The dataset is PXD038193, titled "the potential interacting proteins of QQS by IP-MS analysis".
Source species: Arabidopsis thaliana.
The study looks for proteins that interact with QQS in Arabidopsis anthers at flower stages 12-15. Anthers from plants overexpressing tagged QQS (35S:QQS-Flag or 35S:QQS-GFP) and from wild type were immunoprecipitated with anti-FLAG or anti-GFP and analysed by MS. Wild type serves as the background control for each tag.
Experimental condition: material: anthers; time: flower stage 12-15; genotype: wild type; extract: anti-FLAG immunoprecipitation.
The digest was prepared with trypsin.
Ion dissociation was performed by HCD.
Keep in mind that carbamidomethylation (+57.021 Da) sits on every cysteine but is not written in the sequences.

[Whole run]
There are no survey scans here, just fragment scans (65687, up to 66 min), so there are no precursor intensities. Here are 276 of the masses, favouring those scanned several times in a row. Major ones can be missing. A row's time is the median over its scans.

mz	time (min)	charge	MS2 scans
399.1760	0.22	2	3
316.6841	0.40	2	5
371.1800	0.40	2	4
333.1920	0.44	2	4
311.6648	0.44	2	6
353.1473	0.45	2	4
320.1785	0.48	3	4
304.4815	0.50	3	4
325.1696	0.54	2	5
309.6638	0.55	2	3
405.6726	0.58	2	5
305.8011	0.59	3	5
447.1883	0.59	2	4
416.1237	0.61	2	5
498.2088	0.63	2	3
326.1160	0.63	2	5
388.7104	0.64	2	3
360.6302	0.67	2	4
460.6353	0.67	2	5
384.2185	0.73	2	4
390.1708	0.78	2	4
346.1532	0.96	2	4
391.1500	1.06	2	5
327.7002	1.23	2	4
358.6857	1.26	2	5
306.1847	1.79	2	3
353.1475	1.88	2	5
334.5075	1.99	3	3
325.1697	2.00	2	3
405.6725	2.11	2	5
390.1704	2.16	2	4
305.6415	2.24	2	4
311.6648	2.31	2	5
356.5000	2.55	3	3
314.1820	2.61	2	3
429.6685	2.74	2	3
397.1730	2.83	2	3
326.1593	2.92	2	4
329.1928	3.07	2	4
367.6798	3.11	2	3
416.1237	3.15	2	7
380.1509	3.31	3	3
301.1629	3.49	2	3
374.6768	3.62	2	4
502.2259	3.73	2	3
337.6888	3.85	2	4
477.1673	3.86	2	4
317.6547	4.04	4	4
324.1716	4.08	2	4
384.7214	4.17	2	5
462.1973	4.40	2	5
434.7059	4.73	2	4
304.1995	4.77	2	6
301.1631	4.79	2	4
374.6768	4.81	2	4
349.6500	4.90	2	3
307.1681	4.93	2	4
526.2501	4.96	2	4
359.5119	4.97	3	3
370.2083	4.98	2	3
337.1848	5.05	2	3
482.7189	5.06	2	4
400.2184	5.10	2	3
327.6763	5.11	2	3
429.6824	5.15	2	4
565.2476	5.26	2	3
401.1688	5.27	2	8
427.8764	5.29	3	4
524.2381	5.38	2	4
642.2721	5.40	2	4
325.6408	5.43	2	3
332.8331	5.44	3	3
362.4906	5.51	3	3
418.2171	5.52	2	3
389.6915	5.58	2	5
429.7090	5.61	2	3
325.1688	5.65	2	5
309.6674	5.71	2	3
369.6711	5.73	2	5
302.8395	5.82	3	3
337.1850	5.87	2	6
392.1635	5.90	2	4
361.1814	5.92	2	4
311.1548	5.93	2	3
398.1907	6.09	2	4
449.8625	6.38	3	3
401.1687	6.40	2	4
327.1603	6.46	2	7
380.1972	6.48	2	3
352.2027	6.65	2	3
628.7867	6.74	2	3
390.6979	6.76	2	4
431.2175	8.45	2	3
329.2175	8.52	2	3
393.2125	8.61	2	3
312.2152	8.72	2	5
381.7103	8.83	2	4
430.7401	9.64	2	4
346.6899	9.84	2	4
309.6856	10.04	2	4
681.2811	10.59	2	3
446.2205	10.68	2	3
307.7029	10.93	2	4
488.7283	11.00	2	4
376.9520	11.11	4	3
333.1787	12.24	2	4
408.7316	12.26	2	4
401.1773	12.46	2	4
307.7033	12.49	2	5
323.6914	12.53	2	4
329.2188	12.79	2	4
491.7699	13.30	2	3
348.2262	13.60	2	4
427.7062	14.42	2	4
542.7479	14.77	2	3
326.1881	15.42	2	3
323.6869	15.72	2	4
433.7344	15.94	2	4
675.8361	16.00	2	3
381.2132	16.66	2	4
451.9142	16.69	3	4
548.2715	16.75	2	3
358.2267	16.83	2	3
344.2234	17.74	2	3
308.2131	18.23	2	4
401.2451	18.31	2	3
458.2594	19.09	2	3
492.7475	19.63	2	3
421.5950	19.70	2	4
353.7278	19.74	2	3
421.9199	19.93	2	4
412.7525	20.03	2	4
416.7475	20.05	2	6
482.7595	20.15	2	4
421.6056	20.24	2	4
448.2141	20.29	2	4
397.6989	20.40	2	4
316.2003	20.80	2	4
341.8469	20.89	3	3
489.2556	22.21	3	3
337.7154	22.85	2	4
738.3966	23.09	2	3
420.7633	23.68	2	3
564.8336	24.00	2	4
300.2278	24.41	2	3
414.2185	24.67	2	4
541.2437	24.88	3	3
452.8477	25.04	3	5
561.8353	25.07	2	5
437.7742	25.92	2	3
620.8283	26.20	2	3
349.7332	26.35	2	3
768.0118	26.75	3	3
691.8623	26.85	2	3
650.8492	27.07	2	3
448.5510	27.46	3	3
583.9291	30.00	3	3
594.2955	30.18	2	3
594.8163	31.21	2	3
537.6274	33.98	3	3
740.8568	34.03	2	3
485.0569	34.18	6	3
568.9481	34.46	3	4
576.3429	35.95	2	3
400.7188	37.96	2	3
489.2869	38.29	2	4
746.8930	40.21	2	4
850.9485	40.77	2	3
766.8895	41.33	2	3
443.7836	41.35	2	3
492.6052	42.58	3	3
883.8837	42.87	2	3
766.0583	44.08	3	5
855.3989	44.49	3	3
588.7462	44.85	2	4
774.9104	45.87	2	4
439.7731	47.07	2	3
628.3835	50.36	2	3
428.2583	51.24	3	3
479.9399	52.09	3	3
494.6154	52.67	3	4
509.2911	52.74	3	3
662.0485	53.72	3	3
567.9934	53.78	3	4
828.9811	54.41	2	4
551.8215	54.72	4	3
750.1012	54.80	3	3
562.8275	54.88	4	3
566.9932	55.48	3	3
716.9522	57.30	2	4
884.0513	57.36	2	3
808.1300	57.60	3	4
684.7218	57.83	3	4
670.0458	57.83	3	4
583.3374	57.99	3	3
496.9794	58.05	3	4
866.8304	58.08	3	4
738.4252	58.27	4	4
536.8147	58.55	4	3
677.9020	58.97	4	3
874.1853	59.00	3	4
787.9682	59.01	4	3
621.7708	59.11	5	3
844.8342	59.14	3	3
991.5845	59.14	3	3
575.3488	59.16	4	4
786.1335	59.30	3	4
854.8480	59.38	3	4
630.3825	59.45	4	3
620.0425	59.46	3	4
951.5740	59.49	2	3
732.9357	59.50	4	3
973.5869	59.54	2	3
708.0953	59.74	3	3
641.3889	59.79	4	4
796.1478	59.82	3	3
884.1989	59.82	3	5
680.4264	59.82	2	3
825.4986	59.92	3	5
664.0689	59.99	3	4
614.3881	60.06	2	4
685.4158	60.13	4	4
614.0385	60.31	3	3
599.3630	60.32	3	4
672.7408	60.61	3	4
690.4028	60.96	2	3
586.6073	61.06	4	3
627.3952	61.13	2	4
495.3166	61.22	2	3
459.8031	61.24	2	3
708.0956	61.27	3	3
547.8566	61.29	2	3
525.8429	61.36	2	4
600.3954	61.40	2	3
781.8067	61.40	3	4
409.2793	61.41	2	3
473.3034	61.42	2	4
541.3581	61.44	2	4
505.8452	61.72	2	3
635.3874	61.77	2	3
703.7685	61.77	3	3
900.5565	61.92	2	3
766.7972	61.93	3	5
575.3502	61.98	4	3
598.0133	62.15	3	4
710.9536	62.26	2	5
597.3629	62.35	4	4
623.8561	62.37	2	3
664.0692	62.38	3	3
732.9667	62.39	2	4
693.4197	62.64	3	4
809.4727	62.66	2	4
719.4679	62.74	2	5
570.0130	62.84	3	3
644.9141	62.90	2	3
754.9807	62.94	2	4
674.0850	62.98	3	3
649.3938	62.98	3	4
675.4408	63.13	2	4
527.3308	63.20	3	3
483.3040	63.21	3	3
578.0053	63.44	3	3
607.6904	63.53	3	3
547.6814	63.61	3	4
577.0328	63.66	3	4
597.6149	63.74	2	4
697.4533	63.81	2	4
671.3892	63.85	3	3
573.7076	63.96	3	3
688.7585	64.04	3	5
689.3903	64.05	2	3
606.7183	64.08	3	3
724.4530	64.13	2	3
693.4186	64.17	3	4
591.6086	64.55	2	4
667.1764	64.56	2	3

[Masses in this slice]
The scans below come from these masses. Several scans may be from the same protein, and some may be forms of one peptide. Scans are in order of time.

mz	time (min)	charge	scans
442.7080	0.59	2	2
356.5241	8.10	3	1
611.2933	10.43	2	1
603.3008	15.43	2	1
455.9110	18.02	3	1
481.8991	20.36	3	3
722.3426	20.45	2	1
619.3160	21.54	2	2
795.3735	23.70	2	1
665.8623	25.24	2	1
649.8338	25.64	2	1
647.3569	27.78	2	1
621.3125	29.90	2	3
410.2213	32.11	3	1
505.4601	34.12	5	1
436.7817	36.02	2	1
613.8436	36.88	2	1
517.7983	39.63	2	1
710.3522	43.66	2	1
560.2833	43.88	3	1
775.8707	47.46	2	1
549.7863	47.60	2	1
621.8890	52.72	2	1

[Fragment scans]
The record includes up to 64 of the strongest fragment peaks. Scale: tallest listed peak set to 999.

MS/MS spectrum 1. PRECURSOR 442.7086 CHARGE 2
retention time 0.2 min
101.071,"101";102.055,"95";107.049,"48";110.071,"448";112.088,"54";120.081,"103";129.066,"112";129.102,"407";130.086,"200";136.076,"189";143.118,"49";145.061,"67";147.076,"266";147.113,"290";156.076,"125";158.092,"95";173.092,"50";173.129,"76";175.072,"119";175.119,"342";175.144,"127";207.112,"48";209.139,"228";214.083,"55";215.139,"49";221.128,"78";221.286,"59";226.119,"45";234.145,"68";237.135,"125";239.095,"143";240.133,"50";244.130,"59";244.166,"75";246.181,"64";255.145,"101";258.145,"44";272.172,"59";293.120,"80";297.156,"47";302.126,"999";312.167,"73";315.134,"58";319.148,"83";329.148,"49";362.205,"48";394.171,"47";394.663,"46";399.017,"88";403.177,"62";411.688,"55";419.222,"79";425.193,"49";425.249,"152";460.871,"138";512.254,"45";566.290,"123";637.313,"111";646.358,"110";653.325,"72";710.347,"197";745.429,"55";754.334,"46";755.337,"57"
ID: SSGSGFQSK
P(correct): 0.99
Other possibilities: n/a
Source protein: Xyloglucan endotransglucosylase/hydrolase protein 24 (XTH24, P24806) (or a close relative)
Fragment ions:
| m/z | ion |
|---|---|
| 101.07 | imm Q |
| 120.08 | imm F |
| 129.10 | y1-H2O |
| 130.09 | y1-NH3 |
| 147.08 | a2 |
| 147.11 | y1 |
| 175.07 | b2 |
| 214.08 | b3-H2O |
| 234.15 | y2 |
| 362.21 | y3 |
| 566.29 | y5 |
| 653.33 | y6 |
| 710.35 | y7 |

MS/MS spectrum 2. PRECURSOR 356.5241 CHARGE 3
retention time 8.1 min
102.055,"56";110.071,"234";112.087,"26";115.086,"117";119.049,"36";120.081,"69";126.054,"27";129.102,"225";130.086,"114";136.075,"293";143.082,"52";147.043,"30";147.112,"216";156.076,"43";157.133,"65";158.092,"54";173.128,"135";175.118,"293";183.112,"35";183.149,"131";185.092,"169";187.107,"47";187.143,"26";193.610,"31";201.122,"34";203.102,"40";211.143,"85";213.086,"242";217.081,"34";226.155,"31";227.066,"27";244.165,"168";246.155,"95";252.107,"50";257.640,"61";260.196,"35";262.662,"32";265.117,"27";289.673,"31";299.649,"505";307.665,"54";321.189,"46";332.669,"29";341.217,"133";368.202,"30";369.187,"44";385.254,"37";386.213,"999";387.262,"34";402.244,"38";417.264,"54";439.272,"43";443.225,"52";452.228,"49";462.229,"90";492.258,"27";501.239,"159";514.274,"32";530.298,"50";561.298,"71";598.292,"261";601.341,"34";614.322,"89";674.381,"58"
ID: AANHLVSEAR
P(correct): 0.85
Other possibilities: n/a
Source protein: Gamma-glutamyl hydrolase 2 (GGH2, O65355)
Fragment ions:
| m/z | ion |
|---|---|
| 102.06 | imm E |
| 110.07 | imm H |
| 112.09 | imm R-NH3 |
| 115.09 | a2 |
| 143.08 | b2 |
| 158.09 | y1-NH3 |
| 175.12 | y1 |
| 246.16 | y2 |
| 462.23 | y4 |
| 561.30 | y5 |
| 674.38 | y6 |

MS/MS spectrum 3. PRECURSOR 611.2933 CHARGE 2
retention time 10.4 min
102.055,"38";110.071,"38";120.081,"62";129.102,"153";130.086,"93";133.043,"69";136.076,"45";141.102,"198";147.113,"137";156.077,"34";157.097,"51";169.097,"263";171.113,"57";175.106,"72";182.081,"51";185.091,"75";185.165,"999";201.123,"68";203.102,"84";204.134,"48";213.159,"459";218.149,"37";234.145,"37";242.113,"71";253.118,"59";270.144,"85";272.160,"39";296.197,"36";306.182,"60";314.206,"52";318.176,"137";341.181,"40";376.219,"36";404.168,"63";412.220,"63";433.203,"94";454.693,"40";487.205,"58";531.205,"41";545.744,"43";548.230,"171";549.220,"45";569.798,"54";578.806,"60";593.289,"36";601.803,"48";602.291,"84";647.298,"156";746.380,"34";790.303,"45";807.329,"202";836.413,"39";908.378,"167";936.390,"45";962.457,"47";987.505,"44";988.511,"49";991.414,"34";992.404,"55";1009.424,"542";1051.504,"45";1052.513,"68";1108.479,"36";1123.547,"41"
ID: IVTTCVDDNGK
P(correct): 0.99
Other possibilities: n/a
Source protein: Gamma-glutamyl hydrolase 2 (GGH2, O65355)
Fragment ions:
| m/z | ion |
|---|---|
| 129.10 | y1-H2O |
| 130.09 | y1-NH3 |
| 133.04 | imm C(cam) |
| 147.11 | y1 |
| 175.11 | internal TT-CO |
| 185.09 | internal TT-H2O |
| 185.17 | a2 |
| 201.12 | internal VT |
| 203.10 | internal TT |
| 204.13 | y2 |
| 213.16 | b2 |
| 296.20 | b3-H2O |
| 314.21 | b3 |
| 318.18 | y3 |
| 404.17 | y7^2+ |
| 433.20 | y4 |
| 454.69 | y8^2+ |
| 531.21 | y5-NH3 |
| 545.74 | y10-H2O^2+ |
| 548.23 | y5 |
| 602.29 | precursor-H2O^2+ |
| 647.30 | y6 |
| 790.30 | y7-NH3 |
| 807.33 | y7 |
| 908.38 | y8 |
| 991.41 | y9-H2O |
| 992.40 | y9-NH3 |
| 1009.42 | y9 |

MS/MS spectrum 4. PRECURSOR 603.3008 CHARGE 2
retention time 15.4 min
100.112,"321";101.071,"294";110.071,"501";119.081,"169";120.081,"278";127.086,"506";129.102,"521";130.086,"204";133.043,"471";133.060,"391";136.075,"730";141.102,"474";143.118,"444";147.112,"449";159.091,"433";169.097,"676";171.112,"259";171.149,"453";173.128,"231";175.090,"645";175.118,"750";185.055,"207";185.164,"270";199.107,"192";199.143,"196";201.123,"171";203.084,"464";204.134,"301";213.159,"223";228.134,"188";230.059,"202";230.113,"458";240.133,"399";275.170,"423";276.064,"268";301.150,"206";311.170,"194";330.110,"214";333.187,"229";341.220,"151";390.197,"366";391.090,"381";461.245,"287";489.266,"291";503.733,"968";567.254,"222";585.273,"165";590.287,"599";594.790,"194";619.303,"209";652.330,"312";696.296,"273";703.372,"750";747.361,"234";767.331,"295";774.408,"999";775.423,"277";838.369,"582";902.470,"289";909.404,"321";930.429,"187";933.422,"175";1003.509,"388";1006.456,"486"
ID: AMTQALEQTGR
P(correct): 0.99
Other possibilities: n/a
Source protein: Copper chaperone for superoxide dismutase, chloroplastic/cytosolic (CCS, Q9LD47)
Fragment ions:
| m/z | ion |
|---|---|
| 101.07 | imm Q |
| 175.09 | a2 |
| 175.12 | y1 |
| 203.08 | b2 |
| 301.15 | internal TQA |
| 333.19 | y3 |
| 461.25 | y4 |
| 590.29 | y5 |
| 594.79 | precursor-NH3^2+ |
| 703.37 | y6 |
| 774.41 | y7 |
| 902.47 | y8 |
| 1003.51 | y9 |
Likely co-fragmented peptide: CDDYYVDAGK (2+, m/z 603.24): y1 147.11, y2 204.13, y3 275.17, b2 276.06, y4 390.20, b3 391.09, y5 489.27, y6 652.33

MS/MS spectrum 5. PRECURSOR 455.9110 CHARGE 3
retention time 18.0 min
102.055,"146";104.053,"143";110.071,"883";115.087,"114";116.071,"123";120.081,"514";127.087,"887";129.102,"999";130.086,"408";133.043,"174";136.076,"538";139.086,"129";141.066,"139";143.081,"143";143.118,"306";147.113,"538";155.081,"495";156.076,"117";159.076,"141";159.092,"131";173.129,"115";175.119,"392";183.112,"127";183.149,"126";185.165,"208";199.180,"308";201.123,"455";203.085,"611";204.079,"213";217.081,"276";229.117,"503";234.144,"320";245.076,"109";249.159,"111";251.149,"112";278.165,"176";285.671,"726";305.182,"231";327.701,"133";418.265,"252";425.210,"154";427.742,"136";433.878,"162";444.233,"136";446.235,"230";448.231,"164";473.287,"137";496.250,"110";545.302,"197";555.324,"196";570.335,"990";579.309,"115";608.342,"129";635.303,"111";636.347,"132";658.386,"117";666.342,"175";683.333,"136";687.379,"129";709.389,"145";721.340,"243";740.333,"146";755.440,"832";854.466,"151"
ID: KIDYHTGVFASK
P(correct): 0.90
Other possibilities: n/a
Source protein: Dihydrolipoyl dehydrogenase 2, chloroplastic (LPD2, F4JLP5) (or a close relative)
Fragment ions:
| m/z | ion |
|---|---|
| 110.07 | imm H |
| 120.08 | imm F |
| 129.10 | y1-H2O |
| 130.09 | y1-NH3 |
| 136.08 | imm Y |
| 147.11 | y1 |
| 234.14 | y2 |
| 305.18 | y3 |
| 496.25 | y9-H2O^2+ |
| 608.34 | y6 |
| 709.39 | y7 |

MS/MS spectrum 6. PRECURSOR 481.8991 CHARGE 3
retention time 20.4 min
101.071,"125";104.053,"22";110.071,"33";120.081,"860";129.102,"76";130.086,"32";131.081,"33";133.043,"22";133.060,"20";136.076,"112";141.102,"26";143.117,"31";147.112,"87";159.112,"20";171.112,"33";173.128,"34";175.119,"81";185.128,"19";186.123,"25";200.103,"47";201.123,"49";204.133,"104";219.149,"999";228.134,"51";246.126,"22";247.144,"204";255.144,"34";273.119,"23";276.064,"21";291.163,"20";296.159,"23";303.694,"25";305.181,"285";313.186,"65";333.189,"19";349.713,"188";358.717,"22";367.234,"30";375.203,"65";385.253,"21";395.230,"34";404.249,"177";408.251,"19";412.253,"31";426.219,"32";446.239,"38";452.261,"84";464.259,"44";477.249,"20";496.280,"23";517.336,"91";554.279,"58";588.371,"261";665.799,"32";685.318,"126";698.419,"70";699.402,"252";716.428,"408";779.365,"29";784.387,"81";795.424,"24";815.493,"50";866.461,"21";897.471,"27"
ID: LGTDCLVMQNHR
P(correct): 0.90
Other possibilities: n/a
Source protein: Gamma-glutamyl hydrolase 2 (GGH2, O65355)
Fragment ions:
| m/z | ion |
|---|---|
| 101.07 | imm Q |
| 104.05 | imm M |
| 110.07 | imm H |
| 133.04 | imm C(cam) |
| 143.12 | a2 |
| 171.11 | b2 |
| 175.12 | y1 |
| 426.22 | y3 |
| 554.28 | y4 |
| 665.80 | y11^2+ |
| 685.32 | y5 |
| 784.39 | y6 |
| 897.47 | y7 |

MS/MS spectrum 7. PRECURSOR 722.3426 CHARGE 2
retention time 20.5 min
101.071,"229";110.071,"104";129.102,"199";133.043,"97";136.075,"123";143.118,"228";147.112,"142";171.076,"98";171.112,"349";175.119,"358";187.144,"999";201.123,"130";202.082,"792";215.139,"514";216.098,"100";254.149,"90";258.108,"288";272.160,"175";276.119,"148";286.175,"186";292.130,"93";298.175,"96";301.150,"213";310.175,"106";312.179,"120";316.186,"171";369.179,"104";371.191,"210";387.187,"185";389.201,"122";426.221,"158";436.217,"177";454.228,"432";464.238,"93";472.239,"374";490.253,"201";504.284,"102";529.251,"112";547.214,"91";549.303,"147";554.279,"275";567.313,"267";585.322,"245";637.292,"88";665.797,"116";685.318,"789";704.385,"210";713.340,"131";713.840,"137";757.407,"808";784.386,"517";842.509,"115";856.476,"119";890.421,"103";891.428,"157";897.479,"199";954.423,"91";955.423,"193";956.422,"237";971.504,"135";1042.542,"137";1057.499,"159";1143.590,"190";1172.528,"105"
Same neutral mass as scan 6, at another charge and at about the same time. Recurring here: that scan's b2, y1, y3, y4, y5, y6, y7 and y11^2+.
ID: LGTDCLVMQNHR
P(correct): 0.99
Other possibilities: n/a
Source protein: Gamma-glutamyl hydrolase 2 (GGH2, O65355)
Fragment ions:
| m/z | ion |
|---|---|
| 101.07 | imm Q |
| 110.07 | imm H |
| 133.04 | imm C(cam) |
| 143.12 | a2 |
| 171.11 | b2 |
| 175.12 | y1 |
| 254.15 | b3-H2O |
| 272.16 | b3 |
| 312.18 | y2 |
| 369.18 | b4-H2O |
| 387.19 | b4 |
| 426.22 | y3 |
| 529.25 | y8^2+ |
| 547.21 | b5 |
| 554.28 | y4 |
| 637.29 | y10^2+ |
| 665.80 | y11^2+ |
| 685.32 | y5 |
| 713.34 | precursor-H2O^2+ |
| 713.84 | precursor-H2O^2+ iso1 |
| 784.39 | y6 |
| 897.48 | y7 |
| 1057.50 | y8 |
| 1172.53 | y9 |

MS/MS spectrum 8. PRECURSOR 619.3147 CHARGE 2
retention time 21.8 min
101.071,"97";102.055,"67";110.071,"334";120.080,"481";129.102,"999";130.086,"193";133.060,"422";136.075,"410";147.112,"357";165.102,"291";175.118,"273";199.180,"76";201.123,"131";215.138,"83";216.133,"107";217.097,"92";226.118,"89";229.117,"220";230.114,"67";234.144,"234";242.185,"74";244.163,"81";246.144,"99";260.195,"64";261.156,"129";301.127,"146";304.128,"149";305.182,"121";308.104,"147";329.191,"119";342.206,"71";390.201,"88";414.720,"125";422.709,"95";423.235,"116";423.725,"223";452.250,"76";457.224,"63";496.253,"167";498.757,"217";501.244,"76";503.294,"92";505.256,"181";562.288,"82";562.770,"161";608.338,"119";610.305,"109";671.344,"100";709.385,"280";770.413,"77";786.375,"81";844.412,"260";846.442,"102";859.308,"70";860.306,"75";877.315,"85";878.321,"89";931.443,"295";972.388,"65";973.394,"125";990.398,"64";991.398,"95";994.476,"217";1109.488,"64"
Compared with scan 5, this peptide measures about 128.10 Da lighter. Shared peaks include that scan's y1, y2, y3, y6 and y7.
ID: IDYHTGVFASK
P(correct): 0.99
Other possibilities: n/a
Source protein: Dihydrolipoyl dehydrogenase 2, chloroplastic (LPD2, F4JLP5) (or a close relative)
Fragment ions:
| m/z | ion |
|---|---|
| 110.07 | imm H |
| 120.08 | imm F |
| 129.10 | y1-H2O |
| 130.09 | y1-NH3 |
| 136.08 | imm Y |
| 147.11 | y1 |
| 201.12 | a2 |
| 216.13 | y2-H2O |
| 229.12 | b2 |
| 234.14 | y2 |
| 301.13 | internal YH |
| 305.18 | y3 |
| 414.72 | y8-H2O^2+ |
| 423.73 | y8^2+ |
| 452.25 | y4 |
| 496.25 | y9-H2O^2+ |
| 505.26 | y9^2+ |
| 562.77 | y10^2+ |
| 608.34 | y6 |
| 610.31 | precursor-H2O^2+ |
| 709.39 | y7 |
| 786.38 | b7 |
| 846.44 | y8 |

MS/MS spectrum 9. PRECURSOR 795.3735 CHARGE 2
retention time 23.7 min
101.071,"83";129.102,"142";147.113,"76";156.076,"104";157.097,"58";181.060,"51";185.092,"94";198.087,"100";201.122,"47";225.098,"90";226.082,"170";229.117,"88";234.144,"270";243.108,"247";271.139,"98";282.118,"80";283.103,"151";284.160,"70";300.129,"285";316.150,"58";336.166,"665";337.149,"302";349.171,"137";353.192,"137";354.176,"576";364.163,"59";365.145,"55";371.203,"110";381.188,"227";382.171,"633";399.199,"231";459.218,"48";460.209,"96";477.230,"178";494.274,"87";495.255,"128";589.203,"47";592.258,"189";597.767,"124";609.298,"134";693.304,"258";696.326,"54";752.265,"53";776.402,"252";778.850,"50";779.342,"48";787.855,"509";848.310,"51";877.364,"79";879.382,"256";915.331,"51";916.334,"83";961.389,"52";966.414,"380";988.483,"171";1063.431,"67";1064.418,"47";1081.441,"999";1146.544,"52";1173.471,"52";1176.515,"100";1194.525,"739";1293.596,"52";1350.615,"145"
ID: SPVCSAPDPNLNYR
P(correct): 0.50
Other possibilities: n/a
Source protein: Gamma-glutamyl hydrolase 2 (GGH2, O65355), if the peptide is right
Fragment ions:
| m/z | ion |
|---|---|
| 157.10 | a2 |
| 185.09 | b2 |
| 284.16 | b3 |
| 776.40 | y6 |
| 988.48 | y8 |
| 1146.54 | y10 |

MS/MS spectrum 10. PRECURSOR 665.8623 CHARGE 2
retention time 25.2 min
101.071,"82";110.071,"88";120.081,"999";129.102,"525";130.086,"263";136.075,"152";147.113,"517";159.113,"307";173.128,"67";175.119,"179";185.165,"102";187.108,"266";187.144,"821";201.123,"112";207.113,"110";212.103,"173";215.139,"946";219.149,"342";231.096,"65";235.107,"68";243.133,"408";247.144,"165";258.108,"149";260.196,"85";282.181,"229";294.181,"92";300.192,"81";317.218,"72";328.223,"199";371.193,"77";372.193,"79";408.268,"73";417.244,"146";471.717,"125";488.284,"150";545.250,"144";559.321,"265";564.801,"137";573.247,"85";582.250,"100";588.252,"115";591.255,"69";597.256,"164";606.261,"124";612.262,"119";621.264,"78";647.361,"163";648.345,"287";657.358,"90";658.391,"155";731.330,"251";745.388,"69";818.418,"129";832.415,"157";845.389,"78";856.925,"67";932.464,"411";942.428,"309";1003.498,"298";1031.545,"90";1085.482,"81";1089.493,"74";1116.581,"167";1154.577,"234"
ID: TLLANCVAAGNVK
P(correct): 0.99
Other possibilities: n/a
Source protein: Pentatricopeptide repeat-containing protein At1g80270, mitochondrial (At1g80270, Q9C977)
Fragment ions:
| m/z | ion |
|---|---|
| 129.10 | y1-H2O |
| 130.09 | y1-NH3 |
| 147.11 | y1 |
| 187.14 | a2 |
| 215.14 | b2 |
| 328.22 | b3 |
| 417.24 | y4 |
| 488.28 | y5 |
| 559.32 | y6 |
| 658.39 | y7 |
| 818.42 | y8 |
| 932.46 | y9 |
| 1003.50 | y10 |
| 1116.58 | y11 |

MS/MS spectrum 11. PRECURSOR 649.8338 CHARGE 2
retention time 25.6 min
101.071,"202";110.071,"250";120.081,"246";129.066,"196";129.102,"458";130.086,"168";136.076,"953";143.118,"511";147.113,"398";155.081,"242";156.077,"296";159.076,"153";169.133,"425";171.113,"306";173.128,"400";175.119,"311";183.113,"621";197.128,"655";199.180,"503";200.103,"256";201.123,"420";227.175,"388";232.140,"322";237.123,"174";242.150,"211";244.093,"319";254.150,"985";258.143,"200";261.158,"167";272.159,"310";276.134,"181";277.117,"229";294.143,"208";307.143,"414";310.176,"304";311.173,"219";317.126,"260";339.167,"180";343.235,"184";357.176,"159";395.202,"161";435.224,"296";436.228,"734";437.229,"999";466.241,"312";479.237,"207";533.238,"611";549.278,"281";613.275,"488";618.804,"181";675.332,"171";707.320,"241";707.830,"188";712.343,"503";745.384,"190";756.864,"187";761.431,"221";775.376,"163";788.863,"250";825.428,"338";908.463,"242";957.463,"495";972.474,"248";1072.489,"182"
ID: ILDPDTGDSLPR
P(correct): 0.90
Other possibilities: n/a
Source protein: 4-coumarate--CoA ligase 2 (4CL2, Q9S725)
Fragment ions:
| m/z | ion |
|---|---|
| 175.12 | y1 |
| 199.18 | a2 |
| 227.18 | b2 |
| 479.24 | y9^2+ |
| 745.38 | y7 |
| 957.46 | y9 |
| 1072.49 | y10 |
Likely co-fragmented peptide: AGAEM[Oxidation]LVM[Oxidation]AYGR (2+, m/z 650.81): b2 129.07, b3 200.10, y2 232.14, y3 395.20, y4 466.24, y5 613.28, y6 712.34, y7 825.43

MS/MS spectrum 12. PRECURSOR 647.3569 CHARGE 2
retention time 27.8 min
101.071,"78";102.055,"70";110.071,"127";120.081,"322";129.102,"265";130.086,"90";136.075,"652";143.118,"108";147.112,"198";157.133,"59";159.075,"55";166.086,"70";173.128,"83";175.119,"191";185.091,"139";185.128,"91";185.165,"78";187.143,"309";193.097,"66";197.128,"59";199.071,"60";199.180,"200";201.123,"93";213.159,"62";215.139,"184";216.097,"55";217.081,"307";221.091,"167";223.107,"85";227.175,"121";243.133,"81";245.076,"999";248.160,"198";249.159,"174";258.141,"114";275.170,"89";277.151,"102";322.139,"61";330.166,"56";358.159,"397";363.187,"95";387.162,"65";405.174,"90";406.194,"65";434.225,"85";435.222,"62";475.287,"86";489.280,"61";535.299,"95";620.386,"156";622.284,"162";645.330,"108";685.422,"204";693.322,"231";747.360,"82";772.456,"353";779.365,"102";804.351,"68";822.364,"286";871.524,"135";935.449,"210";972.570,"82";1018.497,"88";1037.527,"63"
ID: YGTTVSPLSIQK
P(correct): 0.99
Other possibilities: n/a
Source protein: Probable glutathione peroxidase 5 (GPX5, Q9LYB4)
Fragment ions:
| m/z | ion |
|---|---|
| 101.07 | imm Q |
| 129.10 | y1-H2O |
| 130.09 | y1-NH3 |
| 136.08 | imm Y |
| 147.11 | y1 |
| 193.10 | a2 |
| 221.09 | b2 |
| 258.14 | y2-NH3 |
| 275.17 | y2 |
| 322.14 | b3 |
| 405.17 | b4-H2O |
| 475.29 | y4 |
| 685.42 | y6 |
| 772.46 | y7 |
| 871.52 | y8 |
| 972.57 | y9 |
Likely co-fragmented peptide: DELLEAGMADTK (2+, m/z 646.81): b2 245.08, y2 248.16, b3 358.16, y3 363.19, y4 434.23, y6 622.28, y7 693.32, y8 822.36, y9 935.45

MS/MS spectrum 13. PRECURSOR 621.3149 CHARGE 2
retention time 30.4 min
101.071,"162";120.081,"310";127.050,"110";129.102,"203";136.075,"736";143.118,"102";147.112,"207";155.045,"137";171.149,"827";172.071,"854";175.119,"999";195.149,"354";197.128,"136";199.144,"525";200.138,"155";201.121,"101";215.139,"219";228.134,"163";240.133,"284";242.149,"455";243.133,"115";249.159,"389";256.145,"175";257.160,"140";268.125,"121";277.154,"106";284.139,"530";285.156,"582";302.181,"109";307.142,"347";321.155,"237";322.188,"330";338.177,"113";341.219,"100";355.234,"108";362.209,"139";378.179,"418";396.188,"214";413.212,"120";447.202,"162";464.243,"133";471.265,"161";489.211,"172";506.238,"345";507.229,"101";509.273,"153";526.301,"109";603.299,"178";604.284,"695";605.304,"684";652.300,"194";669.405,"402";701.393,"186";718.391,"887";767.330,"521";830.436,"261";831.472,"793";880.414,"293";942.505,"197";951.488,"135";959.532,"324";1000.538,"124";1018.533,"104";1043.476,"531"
ID: VVYIDQSDFR
P(correct): 0.99
Other possibilities: n/a
Source protein: Glutamine--tRNA ligase, cytoplasmic (OVA9, Q8W4F3)
Fragment ions:
| m/z | ion |
|---|---|
| 101.07 | imm Q |
| 120.08 | imm F |
| 136.08 | imm Y |
| 171.15 | a2 |
| 175.12 | y1 |
| 199.14 | b2 |
| 322.19 | y2 |
| 362.21 | b3 |
| 506.24 | y4-H2O |
| 652.30 | y5 |
| 767.33 | y6 |
| 880.41 | y7 |
| 1043.48 | y8 |

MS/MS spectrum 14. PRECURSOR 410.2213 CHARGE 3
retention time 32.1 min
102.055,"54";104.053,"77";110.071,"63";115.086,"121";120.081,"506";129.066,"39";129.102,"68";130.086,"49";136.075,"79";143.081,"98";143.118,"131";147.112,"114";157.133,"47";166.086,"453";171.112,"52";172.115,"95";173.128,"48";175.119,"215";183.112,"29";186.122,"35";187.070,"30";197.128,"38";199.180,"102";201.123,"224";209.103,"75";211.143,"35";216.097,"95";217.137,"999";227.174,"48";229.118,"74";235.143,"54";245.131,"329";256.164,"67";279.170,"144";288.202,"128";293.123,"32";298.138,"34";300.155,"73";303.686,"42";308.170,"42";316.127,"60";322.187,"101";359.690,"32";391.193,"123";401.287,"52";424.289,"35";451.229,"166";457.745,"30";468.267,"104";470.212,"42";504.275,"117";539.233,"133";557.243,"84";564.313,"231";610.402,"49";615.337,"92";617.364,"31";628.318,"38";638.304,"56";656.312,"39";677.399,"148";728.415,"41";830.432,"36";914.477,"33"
ID: TNVGELFGHVR
P(correct): 0.99
Other possibilities: n/a
Source protein: Glutamine--tRNA ligase, cytoplasmic (OVA9, Q8W4F3)
Fragment ions:
| m/z | ion |
|---|---|
| 102.06 | imm E |
| 110.07 | imm H |
| 120.08 | imm F |
| 175.12 | y1 |
| 216.10 | b2 |
| 298.14 | b3-NH3 |
| 300.16 | internal GEL |
| 308.17 | y5^2+ |
| 457.75 | y8^2+ |
| 468.27 | y4 |
| 615.34 | y5 |
| 728.42 | y6 |
| 914.48 | y8 |
Likely co-fragmented peptide: AALLEFR (2+, m/z 410.24): b2 143.08, b3 256.16, y2 322.19, y3 451.23, y4 564.31, y5 677.40

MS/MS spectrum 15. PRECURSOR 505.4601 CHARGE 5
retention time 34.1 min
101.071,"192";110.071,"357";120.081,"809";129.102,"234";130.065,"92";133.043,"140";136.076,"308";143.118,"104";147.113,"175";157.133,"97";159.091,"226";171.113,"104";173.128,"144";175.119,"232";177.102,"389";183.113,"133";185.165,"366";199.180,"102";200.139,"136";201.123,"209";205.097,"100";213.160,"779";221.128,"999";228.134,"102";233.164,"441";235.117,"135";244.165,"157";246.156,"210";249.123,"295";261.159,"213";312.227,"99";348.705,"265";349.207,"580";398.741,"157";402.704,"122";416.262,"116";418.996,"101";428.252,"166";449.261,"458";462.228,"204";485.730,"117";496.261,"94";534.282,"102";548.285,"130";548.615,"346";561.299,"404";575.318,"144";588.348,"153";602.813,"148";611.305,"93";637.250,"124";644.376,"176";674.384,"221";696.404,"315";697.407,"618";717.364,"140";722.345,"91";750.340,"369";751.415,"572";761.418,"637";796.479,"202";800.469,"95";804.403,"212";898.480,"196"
Relative to scan 2, this peptide measures about 1455.71 Da heavier. Recurring here: scan 2's y1, y2, y4, y5 and y6.
ID: IPHSEDAIQVTQHAANHLVSEAR
P(correct): 0.90
Other possibilities: n/a
Source protein: Gamma-glutamyl hydrolase 2 (GGH2, O65355)
Fragment ions:
| m/z | ion |
|---|---|
| 101.07 | imm Q |
| 110.07 | imm H |
| 175.12 | y1 |
| 246.16 | y2 |
| 462.23 | y4 |
| 534.28 | y10^2+ |
| 561.30 | y5 |
| 602.81 | y11^2+ |
| 674.38 | y6 |
| 717.36 | y13^2+ |
| 722.35 | a7 |
| 750.34 | b7 |

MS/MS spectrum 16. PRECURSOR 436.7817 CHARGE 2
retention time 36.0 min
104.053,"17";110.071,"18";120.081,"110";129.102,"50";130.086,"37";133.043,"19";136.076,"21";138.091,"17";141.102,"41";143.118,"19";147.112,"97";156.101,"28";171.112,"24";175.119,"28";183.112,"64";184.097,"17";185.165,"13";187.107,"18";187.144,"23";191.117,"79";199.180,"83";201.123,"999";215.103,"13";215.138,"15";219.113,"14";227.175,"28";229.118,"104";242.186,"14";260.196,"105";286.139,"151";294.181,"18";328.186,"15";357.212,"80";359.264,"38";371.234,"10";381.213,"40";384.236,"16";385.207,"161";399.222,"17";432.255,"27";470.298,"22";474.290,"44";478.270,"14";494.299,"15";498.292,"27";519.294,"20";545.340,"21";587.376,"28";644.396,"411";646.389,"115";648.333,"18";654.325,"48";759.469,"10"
ID: LLTLSGLR
P(correct): 0.90
Other possibilities: n/a
Source protein: Glutamine--tRNA ligase, cytoplasmic (OVA9, Q8W4F3)
Fragment ions:
| m/z | ion |
|---|---|
| 175.12 | y1 |
| 199.18 | a2 |
| 227.18 | b2 |
| 371.23 | y7-H2O^2+ |
| 432.26 | y4 |
| 545.34 | y5 |
| 646.39 | y6 |
| 759.47 | y7 |
Likely co-fragmented peptide: DLGLDVIK (2+, m/z 436.76): y1 147.11, b2 229.12, y2 260.20, b3 286.14, y3 359.26, b4 399.22, y4 474.29, y5 587.38, y6 644.40

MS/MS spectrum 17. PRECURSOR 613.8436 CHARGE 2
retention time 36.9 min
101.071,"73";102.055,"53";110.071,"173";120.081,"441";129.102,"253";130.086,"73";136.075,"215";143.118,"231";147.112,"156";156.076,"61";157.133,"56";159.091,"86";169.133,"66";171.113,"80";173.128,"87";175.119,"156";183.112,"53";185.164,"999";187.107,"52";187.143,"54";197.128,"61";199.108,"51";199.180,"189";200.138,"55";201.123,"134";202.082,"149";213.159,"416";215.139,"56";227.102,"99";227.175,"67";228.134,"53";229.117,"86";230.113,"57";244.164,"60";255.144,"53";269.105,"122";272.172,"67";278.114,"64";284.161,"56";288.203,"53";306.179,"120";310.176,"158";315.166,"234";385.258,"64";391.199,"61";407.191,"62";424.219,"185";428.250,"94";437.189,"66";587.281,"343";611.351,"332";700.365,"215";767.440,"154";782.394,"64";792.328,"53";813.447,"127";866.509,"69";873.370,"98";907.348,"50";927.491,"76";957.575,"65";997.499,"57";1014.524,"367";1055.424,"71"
ID: VLSNLIYNYK
P(correct): 0.99
Other possibilities: n/a
Source protein: Gamma-glutamyl hydrolase 2 (GGH2, O65355) (or a close relative)
Fragment ions:
| m/z | ion |
|---|---|
| 129.10 | y1-H2O |
| 130.09 | y1-NH3 |
| 136.08 | imm Y |
| 147.11 | y1 |
| 173.13 | internal LS-CO |
| 183.11 | internal LS-H2O |
| 185.16 | a2 |
| 199.18 | internal LI-CO |
| 200.14 | internal NL-CO |
| 201.12 | internal LS |
| 202.08 | internal SN |
| 213.16 | b2 |
| 227.18 | internal LI |
| 228.13 | internal NL |
| 278.11 | internal YN |
| 310.18 | y2 |
| 315.17 | internal LSN |
| 391.20 | internal IYN |
| 407.19 | y3-NH3 |
| 424.22 | y3 |
| 428.25 | internal LSNL |
| 587.28 | y4 |
| 700.37 | y5 |
| 813.45 | y6 |
| 927.49 | y7 |
| 997.50 | y8-NH3 |
| 1014.52 | y8 |

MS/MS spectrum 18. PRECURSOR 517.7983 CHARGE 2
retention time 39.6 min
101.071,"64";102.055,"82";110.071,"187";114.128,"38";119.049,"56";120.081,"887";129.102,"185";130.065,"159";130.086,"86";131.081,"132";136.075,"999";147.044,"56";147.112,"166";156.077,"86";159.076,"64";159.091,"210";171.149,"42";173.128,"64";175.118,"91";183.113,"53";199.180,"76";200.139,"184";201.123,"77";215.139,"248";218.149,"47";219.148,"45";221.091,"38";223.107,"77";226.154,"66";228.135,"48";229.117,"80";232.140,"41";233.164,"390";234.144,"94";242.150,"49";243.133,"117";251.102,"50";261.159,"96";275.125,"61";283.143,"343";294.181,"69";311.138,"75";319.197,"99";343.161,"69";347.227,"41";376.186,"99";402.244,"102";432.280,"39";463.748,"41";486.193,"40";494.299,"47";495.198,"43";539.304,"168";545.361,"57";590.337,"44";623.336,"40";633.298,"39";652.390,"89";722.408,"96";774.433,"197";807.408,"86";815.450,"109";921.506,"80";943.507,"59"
ID: LFNDLLTAK
P(correct): 0.99
Other possibilities: n/a
Source protein: Kinesin-like protein KIN-14A (KIN14A, Q9LX99)
Fragment ions:
| m/z | ion |
|---|---|
| 120.08 | imm F |
| 129.10 | y1-H2O |
| 130.09 | y1-NH3 |
| 147.11 | y1 |
| 200.14 | y2-H2O |
| 201.12 | y2-NH3 |
| 218.15 | y2 |
| 233.16 | a2 |
| 261.16 | b2 |
| 319.20 | y3 |
| 343.16 | internal NDL |
| 432.28 | y4 |
| 545.36 | y5 |
| 774.43 | y7 |
| 921.51 | y8 |
Likely co-fragmented peptide: IEYSLQYIHGIGR (3+, m/z 516.95): y1 175.12, y2 232.14, b2 243.13, y4 402.24, y5 539.30, y6 652.39, y7 815.45, y8 943.51

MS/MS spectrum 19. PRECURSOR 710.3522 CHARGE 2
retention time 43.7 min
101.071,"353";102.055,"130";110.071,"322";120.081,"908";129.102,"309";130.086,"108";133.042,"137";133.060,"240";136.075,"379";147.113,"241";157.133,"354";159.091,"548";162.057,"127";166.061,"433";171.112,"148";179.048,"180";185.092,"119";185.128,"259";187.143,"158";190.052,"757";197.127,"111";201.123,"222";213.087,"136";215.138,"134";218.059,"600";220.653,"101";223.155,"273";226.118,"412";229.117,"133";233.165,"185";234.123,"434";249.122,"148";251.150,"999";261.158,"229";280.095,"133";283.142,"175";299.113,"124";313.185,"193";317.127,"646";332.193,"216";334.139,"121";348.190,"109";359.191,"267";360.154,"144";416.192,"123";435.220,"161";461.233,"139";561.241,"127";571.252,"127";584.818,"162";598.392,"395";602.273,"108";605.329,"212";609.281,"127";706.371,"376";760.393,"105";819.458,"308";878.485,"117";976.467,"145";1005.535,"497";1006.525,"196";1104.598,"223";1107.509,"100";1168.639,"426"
ID: ALQMSEWLEANK
P(correct): 0.99
Other possibilities: n/a
Source protein: Pentatricopeptide repeat-containing protein At1g80270, mitochondrial (At1g80270, Q9C977)
Fragment ions:
| m/z | ion |
|---|---|
| 101.07 | imm Q |
| 102.06 | imm E |
| 129.10 | y1-H2O |
| 130.09 | y1-NH3 |
| 147.11 | y1 |
| 157.13 | a2 |
| 159.09 | imm W |
| 185.13 | b2 |
| 261.16 | y2 |
| 313.19 | b3 |
| 332.19 | y3 |
| 461.23 | y4 |
| 609.28 | y10-H2O^2+ |
| 760.39 | y6 |
| 976.47 | y8 |
| 1107.51 | y9 |

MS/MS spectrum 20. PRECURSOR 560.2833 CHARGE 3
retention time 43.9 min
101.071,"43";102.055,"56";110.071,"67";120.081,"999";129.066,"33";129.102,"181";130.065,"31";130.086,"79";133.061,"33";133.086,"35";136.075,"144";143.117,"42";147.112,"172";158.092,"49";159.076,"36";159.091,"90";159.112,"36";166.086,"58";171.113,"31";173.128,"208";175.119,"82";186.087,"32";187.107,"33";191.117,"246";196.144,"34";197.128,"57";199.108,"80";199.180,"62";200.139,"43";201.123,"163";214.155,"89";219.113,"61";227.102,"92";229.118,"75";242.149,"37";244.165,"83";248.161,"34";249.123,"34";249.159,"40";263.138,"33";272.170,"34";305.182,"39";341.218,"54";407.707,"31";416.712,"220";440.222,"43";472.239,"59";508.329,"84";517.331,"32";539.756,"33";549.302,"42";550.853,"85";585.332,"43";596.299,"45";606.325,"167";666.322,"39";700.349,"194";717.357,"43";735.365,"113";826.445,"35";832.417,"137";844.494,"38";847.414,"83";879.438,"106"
ID: KLDDIDFPEGPFGTK
P(correct): 0.99
Other possibilities: n/a
Source protein: Cytochrome c oxidase subunit 5b-2, mitochondrial (COX5B-2, Q9SSB8)
Fragment ions:
| m/z | ion |
|---|---|
| 102.06 | imm E |
| 120.08 | imm F |
| 129.10 | y1-H2O |
| 130.09 | y1-NH3 |
| 147.11 | y1 |
| 159.08 | internal GT |
| 199.11 | internal PE-CO |
| 201.12 | internal LD-CO |
| 227.10 | internal PE |
| 229.12 | internal LD |
| 248.16 | y2 |
| 305.18 | y3 |
| 407.71 | y8-H2O^2+ |
| 416.71 | y8^2+ |
| 472.24 | b4 |
| 549.30 | y5 |
| 606.33 | y6 |
| 700.35 | b6 |
| 717.36 | y7-H2O |
| 735.37 | y7 |
| 832.42 | y8 |
| 847.41 | b7 |

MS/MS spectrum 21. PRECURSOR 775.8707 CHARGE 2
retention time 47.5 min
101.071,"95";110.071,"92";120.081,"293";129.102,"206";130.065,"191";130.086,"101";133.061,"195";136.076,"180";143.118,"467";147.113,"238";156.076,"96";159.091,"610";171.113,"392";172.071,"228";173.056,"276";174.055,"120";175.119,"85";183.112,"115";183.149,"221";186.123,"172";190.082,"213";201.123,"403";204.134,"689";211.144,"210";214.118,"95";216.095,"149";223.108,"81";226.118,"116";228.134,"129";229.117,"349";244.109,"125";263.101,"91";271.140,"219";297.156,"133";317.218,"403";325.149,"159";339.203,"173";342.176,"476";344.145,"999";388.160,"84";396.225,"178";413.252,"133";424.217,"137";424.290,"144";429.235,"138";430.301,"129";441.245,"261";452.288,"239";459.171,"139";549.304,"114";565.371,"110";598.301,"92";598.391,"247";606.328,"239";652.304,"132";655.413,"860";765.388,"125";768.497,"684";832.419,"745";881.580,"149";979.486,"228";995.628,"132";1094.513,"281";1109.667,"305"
Against scan 20, the neutral mass is about 128.10 Da lighter. Recurring here: that scan's y1, y5, y6 and y8. Moved by the same mass: scan 20's b4 to 344.15 (b3 here).
ID: LDDIDFPEGPFGTK
P(correct): 0.98
Other possibilities: n/a
Source protein: Cytochrome c oxidase subunit 5b-2, mitochondrial (COX5B-2, Q9SSB8) (or a close relative)
Fragment ions:
| m/z | ion |
|---|---|
| 120.08 | imm F |
| 129.10 | y1-H2O |
| 130.09 | y1-NH3 |
| 147.11 | y1 |
| 201.12 | a2 |
| 229.12 | b2 |
| 344.15 | b3 |
| 459.17 | internal DDID |
| 549.30 | y5 |
| 606.33 | y6 |
| 832.42 | y8 |
| 979.49 | y9 |
| 1094.51 | y10 |
Likely co-fragmented peptide: AVGNVNNIIGPALIGK (2+, m/z 775.46): b2 171.11, y2 204.13, b3 228.13, y3 317.22, b4 342.18, y4 430.30, b5 441.25, y6 598.39, y7 655.41, y8 768.50, y9 881.58, y10 995.63, y11 1109.67

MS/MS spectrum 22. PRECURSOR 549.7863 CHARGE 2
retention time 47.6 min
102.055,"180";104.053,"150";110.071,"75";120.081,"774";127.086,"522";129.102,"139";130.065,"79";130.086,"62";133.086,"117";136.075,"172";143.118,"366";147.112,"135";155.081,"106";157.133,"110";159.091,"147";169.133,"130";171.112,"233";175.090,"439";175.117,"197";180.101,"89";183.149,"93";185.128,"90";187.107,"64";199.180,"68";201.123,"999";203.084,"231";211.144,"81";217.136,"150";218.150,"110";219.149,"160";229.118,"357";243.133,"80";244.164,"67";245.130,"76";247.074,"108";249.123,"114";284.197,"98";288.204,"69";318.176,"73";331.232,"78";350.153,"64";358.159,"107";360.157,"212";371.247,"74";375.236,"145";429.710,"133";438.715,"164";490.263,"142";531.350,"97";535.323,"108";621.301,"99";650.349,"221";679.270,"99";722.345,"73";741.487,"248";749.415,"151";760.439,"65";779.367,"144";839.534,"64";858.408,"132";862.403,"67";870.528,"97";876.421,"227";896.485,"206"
ID: AMFVDFGLAK
P(correct): 0.99
Other possibilities: n/a
Source protein: Glutamine--tRNA ligase, cytoplasmic (OVA9, Q8W4F3)
Fragment ions:
| m/z | ion |
|---|---|
| 104.05 | imm M |
| 120.08 | imm F |
| 129.10 | y1-H2O |
| 130.09 | y1-NH3 |
| 147.11 | y1 |
| 175.09 | a2 |
| 201.12 | y2-NH3 |
| 203.08 | b2 |
| 218.15 | y2 |
| 331.23 | y3 |
| 350.15 | b3 |
| 535.32 | y5 |
| 650.35 | y6 |
| 749.42 | y7 |
| 896.49 | y8 |

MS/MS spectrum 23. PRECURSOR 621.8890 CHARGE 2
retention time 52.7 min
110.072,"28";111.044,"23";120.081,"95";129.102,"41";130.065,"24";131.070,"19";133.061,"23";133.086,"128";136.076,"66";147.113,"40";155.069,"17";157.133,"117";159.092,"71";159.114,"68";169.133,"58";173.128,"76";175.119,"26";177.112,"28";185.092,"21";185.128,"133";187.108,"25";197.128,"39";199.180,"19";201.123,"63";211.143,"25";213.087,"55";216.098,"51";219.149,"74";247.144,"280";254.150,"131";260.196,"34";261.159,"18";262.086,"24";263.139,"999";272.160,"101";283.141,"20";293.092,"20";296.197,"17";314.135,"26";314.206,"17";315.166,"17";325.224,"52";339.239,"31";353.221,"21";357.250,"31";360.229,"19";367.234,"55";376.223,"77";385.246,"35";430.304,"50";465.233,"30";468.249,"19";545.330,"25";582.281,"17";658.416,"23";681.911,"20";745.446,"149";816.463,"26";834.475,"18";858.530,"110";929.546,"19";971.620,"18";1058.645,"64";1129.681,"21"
ID: LASLISLDGILK
P(correct): 0.99
Other possibilities: n/a
Source protein: Kinesin-like protein KIN-14A (KIN14A, Q9LX99)
Fragment ions:
| m/z | ion |
|---|---|
| 129.10 | y1-H2O |
| 147.11 | y1 |
| 157.13 | a2 |
| 185.13 | b2 |
| 254.15 | b3-H2O |
| 260.20 | y2 |
| 272.16 | b3 |
| 296.20 | internal SLI-H2O |
| 314.21 | internal SLI |
| 357.25 | a4 |
| 367.23 | b4-H2O |
| 385.25 | b4 |
| 430.30 | y4 |
| 545.33 | y5 |
| 658.42 | y6 |
| 745.45 | y7 |
| 858.53 | y8 |
| 971.62 | y9 |
| 1058.65 | y10 |
| 1129.68 | y11 |

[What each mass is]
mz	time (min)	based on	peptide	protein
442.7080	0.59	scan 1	SSGSGFQSK	XTH24 (or a close relative)
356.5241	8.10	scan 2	AANHLVSEAR	GGH2
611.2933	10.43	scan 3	IVTTCVDDNGK	GGH2
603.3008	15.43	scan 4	AMTQALEQTGR	CCS
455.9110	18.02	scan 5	KIDYHTGVFASK	LPD2 (or a close relative)
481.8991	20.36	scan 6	LGTDCLVMQNHR	GGH2
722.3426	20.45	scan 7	LGTDCLVMQNHR	GGH2
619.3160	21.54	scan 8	IDYHTGVFASK	LPD2 (or a close relative)
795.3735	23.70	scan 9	SPVCSAPDPNLNYR (uncertain)	GGH2, if the peptide is right
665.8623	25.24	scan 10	TLLANCVAAGNVK	At1g80270
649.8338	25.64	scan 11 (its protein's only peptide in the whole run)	ILDPDTGDSLPR	4CL2 (rests on one peptide)
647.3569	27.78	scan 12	YGTTVSPLSIQK	GPX5
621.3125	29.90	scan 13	VVYIDQSDFR	OVA9
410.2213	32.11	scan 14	TNVGELFGHVR	OVA9
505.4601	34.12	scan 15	IPHSEDAIQVTQHAANHLVSEAR	GGH2
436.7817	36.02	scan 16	LLTLSGLR	OVA9
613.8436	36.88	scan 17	VLSNLIYNYK	GGH2 (or a close relative)
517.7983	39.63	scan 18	LFNDLLTAK	KIN14A
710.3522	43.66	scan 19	ALQMSEWLEANK	At1g80270
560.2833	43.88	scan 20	KLDDIDFPEGPFGTK	COX5B-2
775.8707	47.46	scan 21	LDDIDFPEGPFGTK	COX5B-2 (or a close relative)
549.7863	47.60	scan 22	AMFVDFGLAK	OVA9
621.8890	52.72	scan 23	LASLISLDGILK	KIN14A

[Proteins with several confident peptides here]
- Scans 2, 3, 6, 7, 15 and 17: 5 peptides of Gamma-glutamyl hydrolase 2 (GGH2, O65355). These scans cover residues 208-219, 239-249, 281-303 and 314-323 of its 347 residues. 1 of the peptides could also come from a close relative. Scan 9 may belong here too.
- Scans 5 and 8: 2 peptides of Dihydrolipoyl dehydrogenase 2, chloroplastic (LPD2, F4JLP5). These scans cover residues 307-318 of its 567 residues. Each could also come from a close relative.
- Scans 10 and 19: 2 peptides of Pentatricopeptide repeat-containing protein At1g80270, mitochondrial (At1g80270, Q9C977). These scans cover residues 179-190 and 234-246 of its 596 residues.
- Scans 13, 14, 16 and 22: 4 peptides of Glutamine--tRNA ligase, cytoplasmic (OVA9, Q8W4F3). These scans cover residues 149-159, 290-299, 528-535 and 627-636 of its 795 residues.
- Scans 18 and 23: 2 peptides of Kinesin-like protein KIN-14A (KIN14A, Q9LX99). These scans cover residues 132-140 and 1064-1075 of its 1273 residues.
- Scans 20 and 21: 2 peptides of Cytochrome c oxidase subunit 5b-2, mitochondrial (COX5B-2, Q9SSB8). These scans cover residues 90-104 of its 171 residues. 1 of the peptides could also come from a close relative.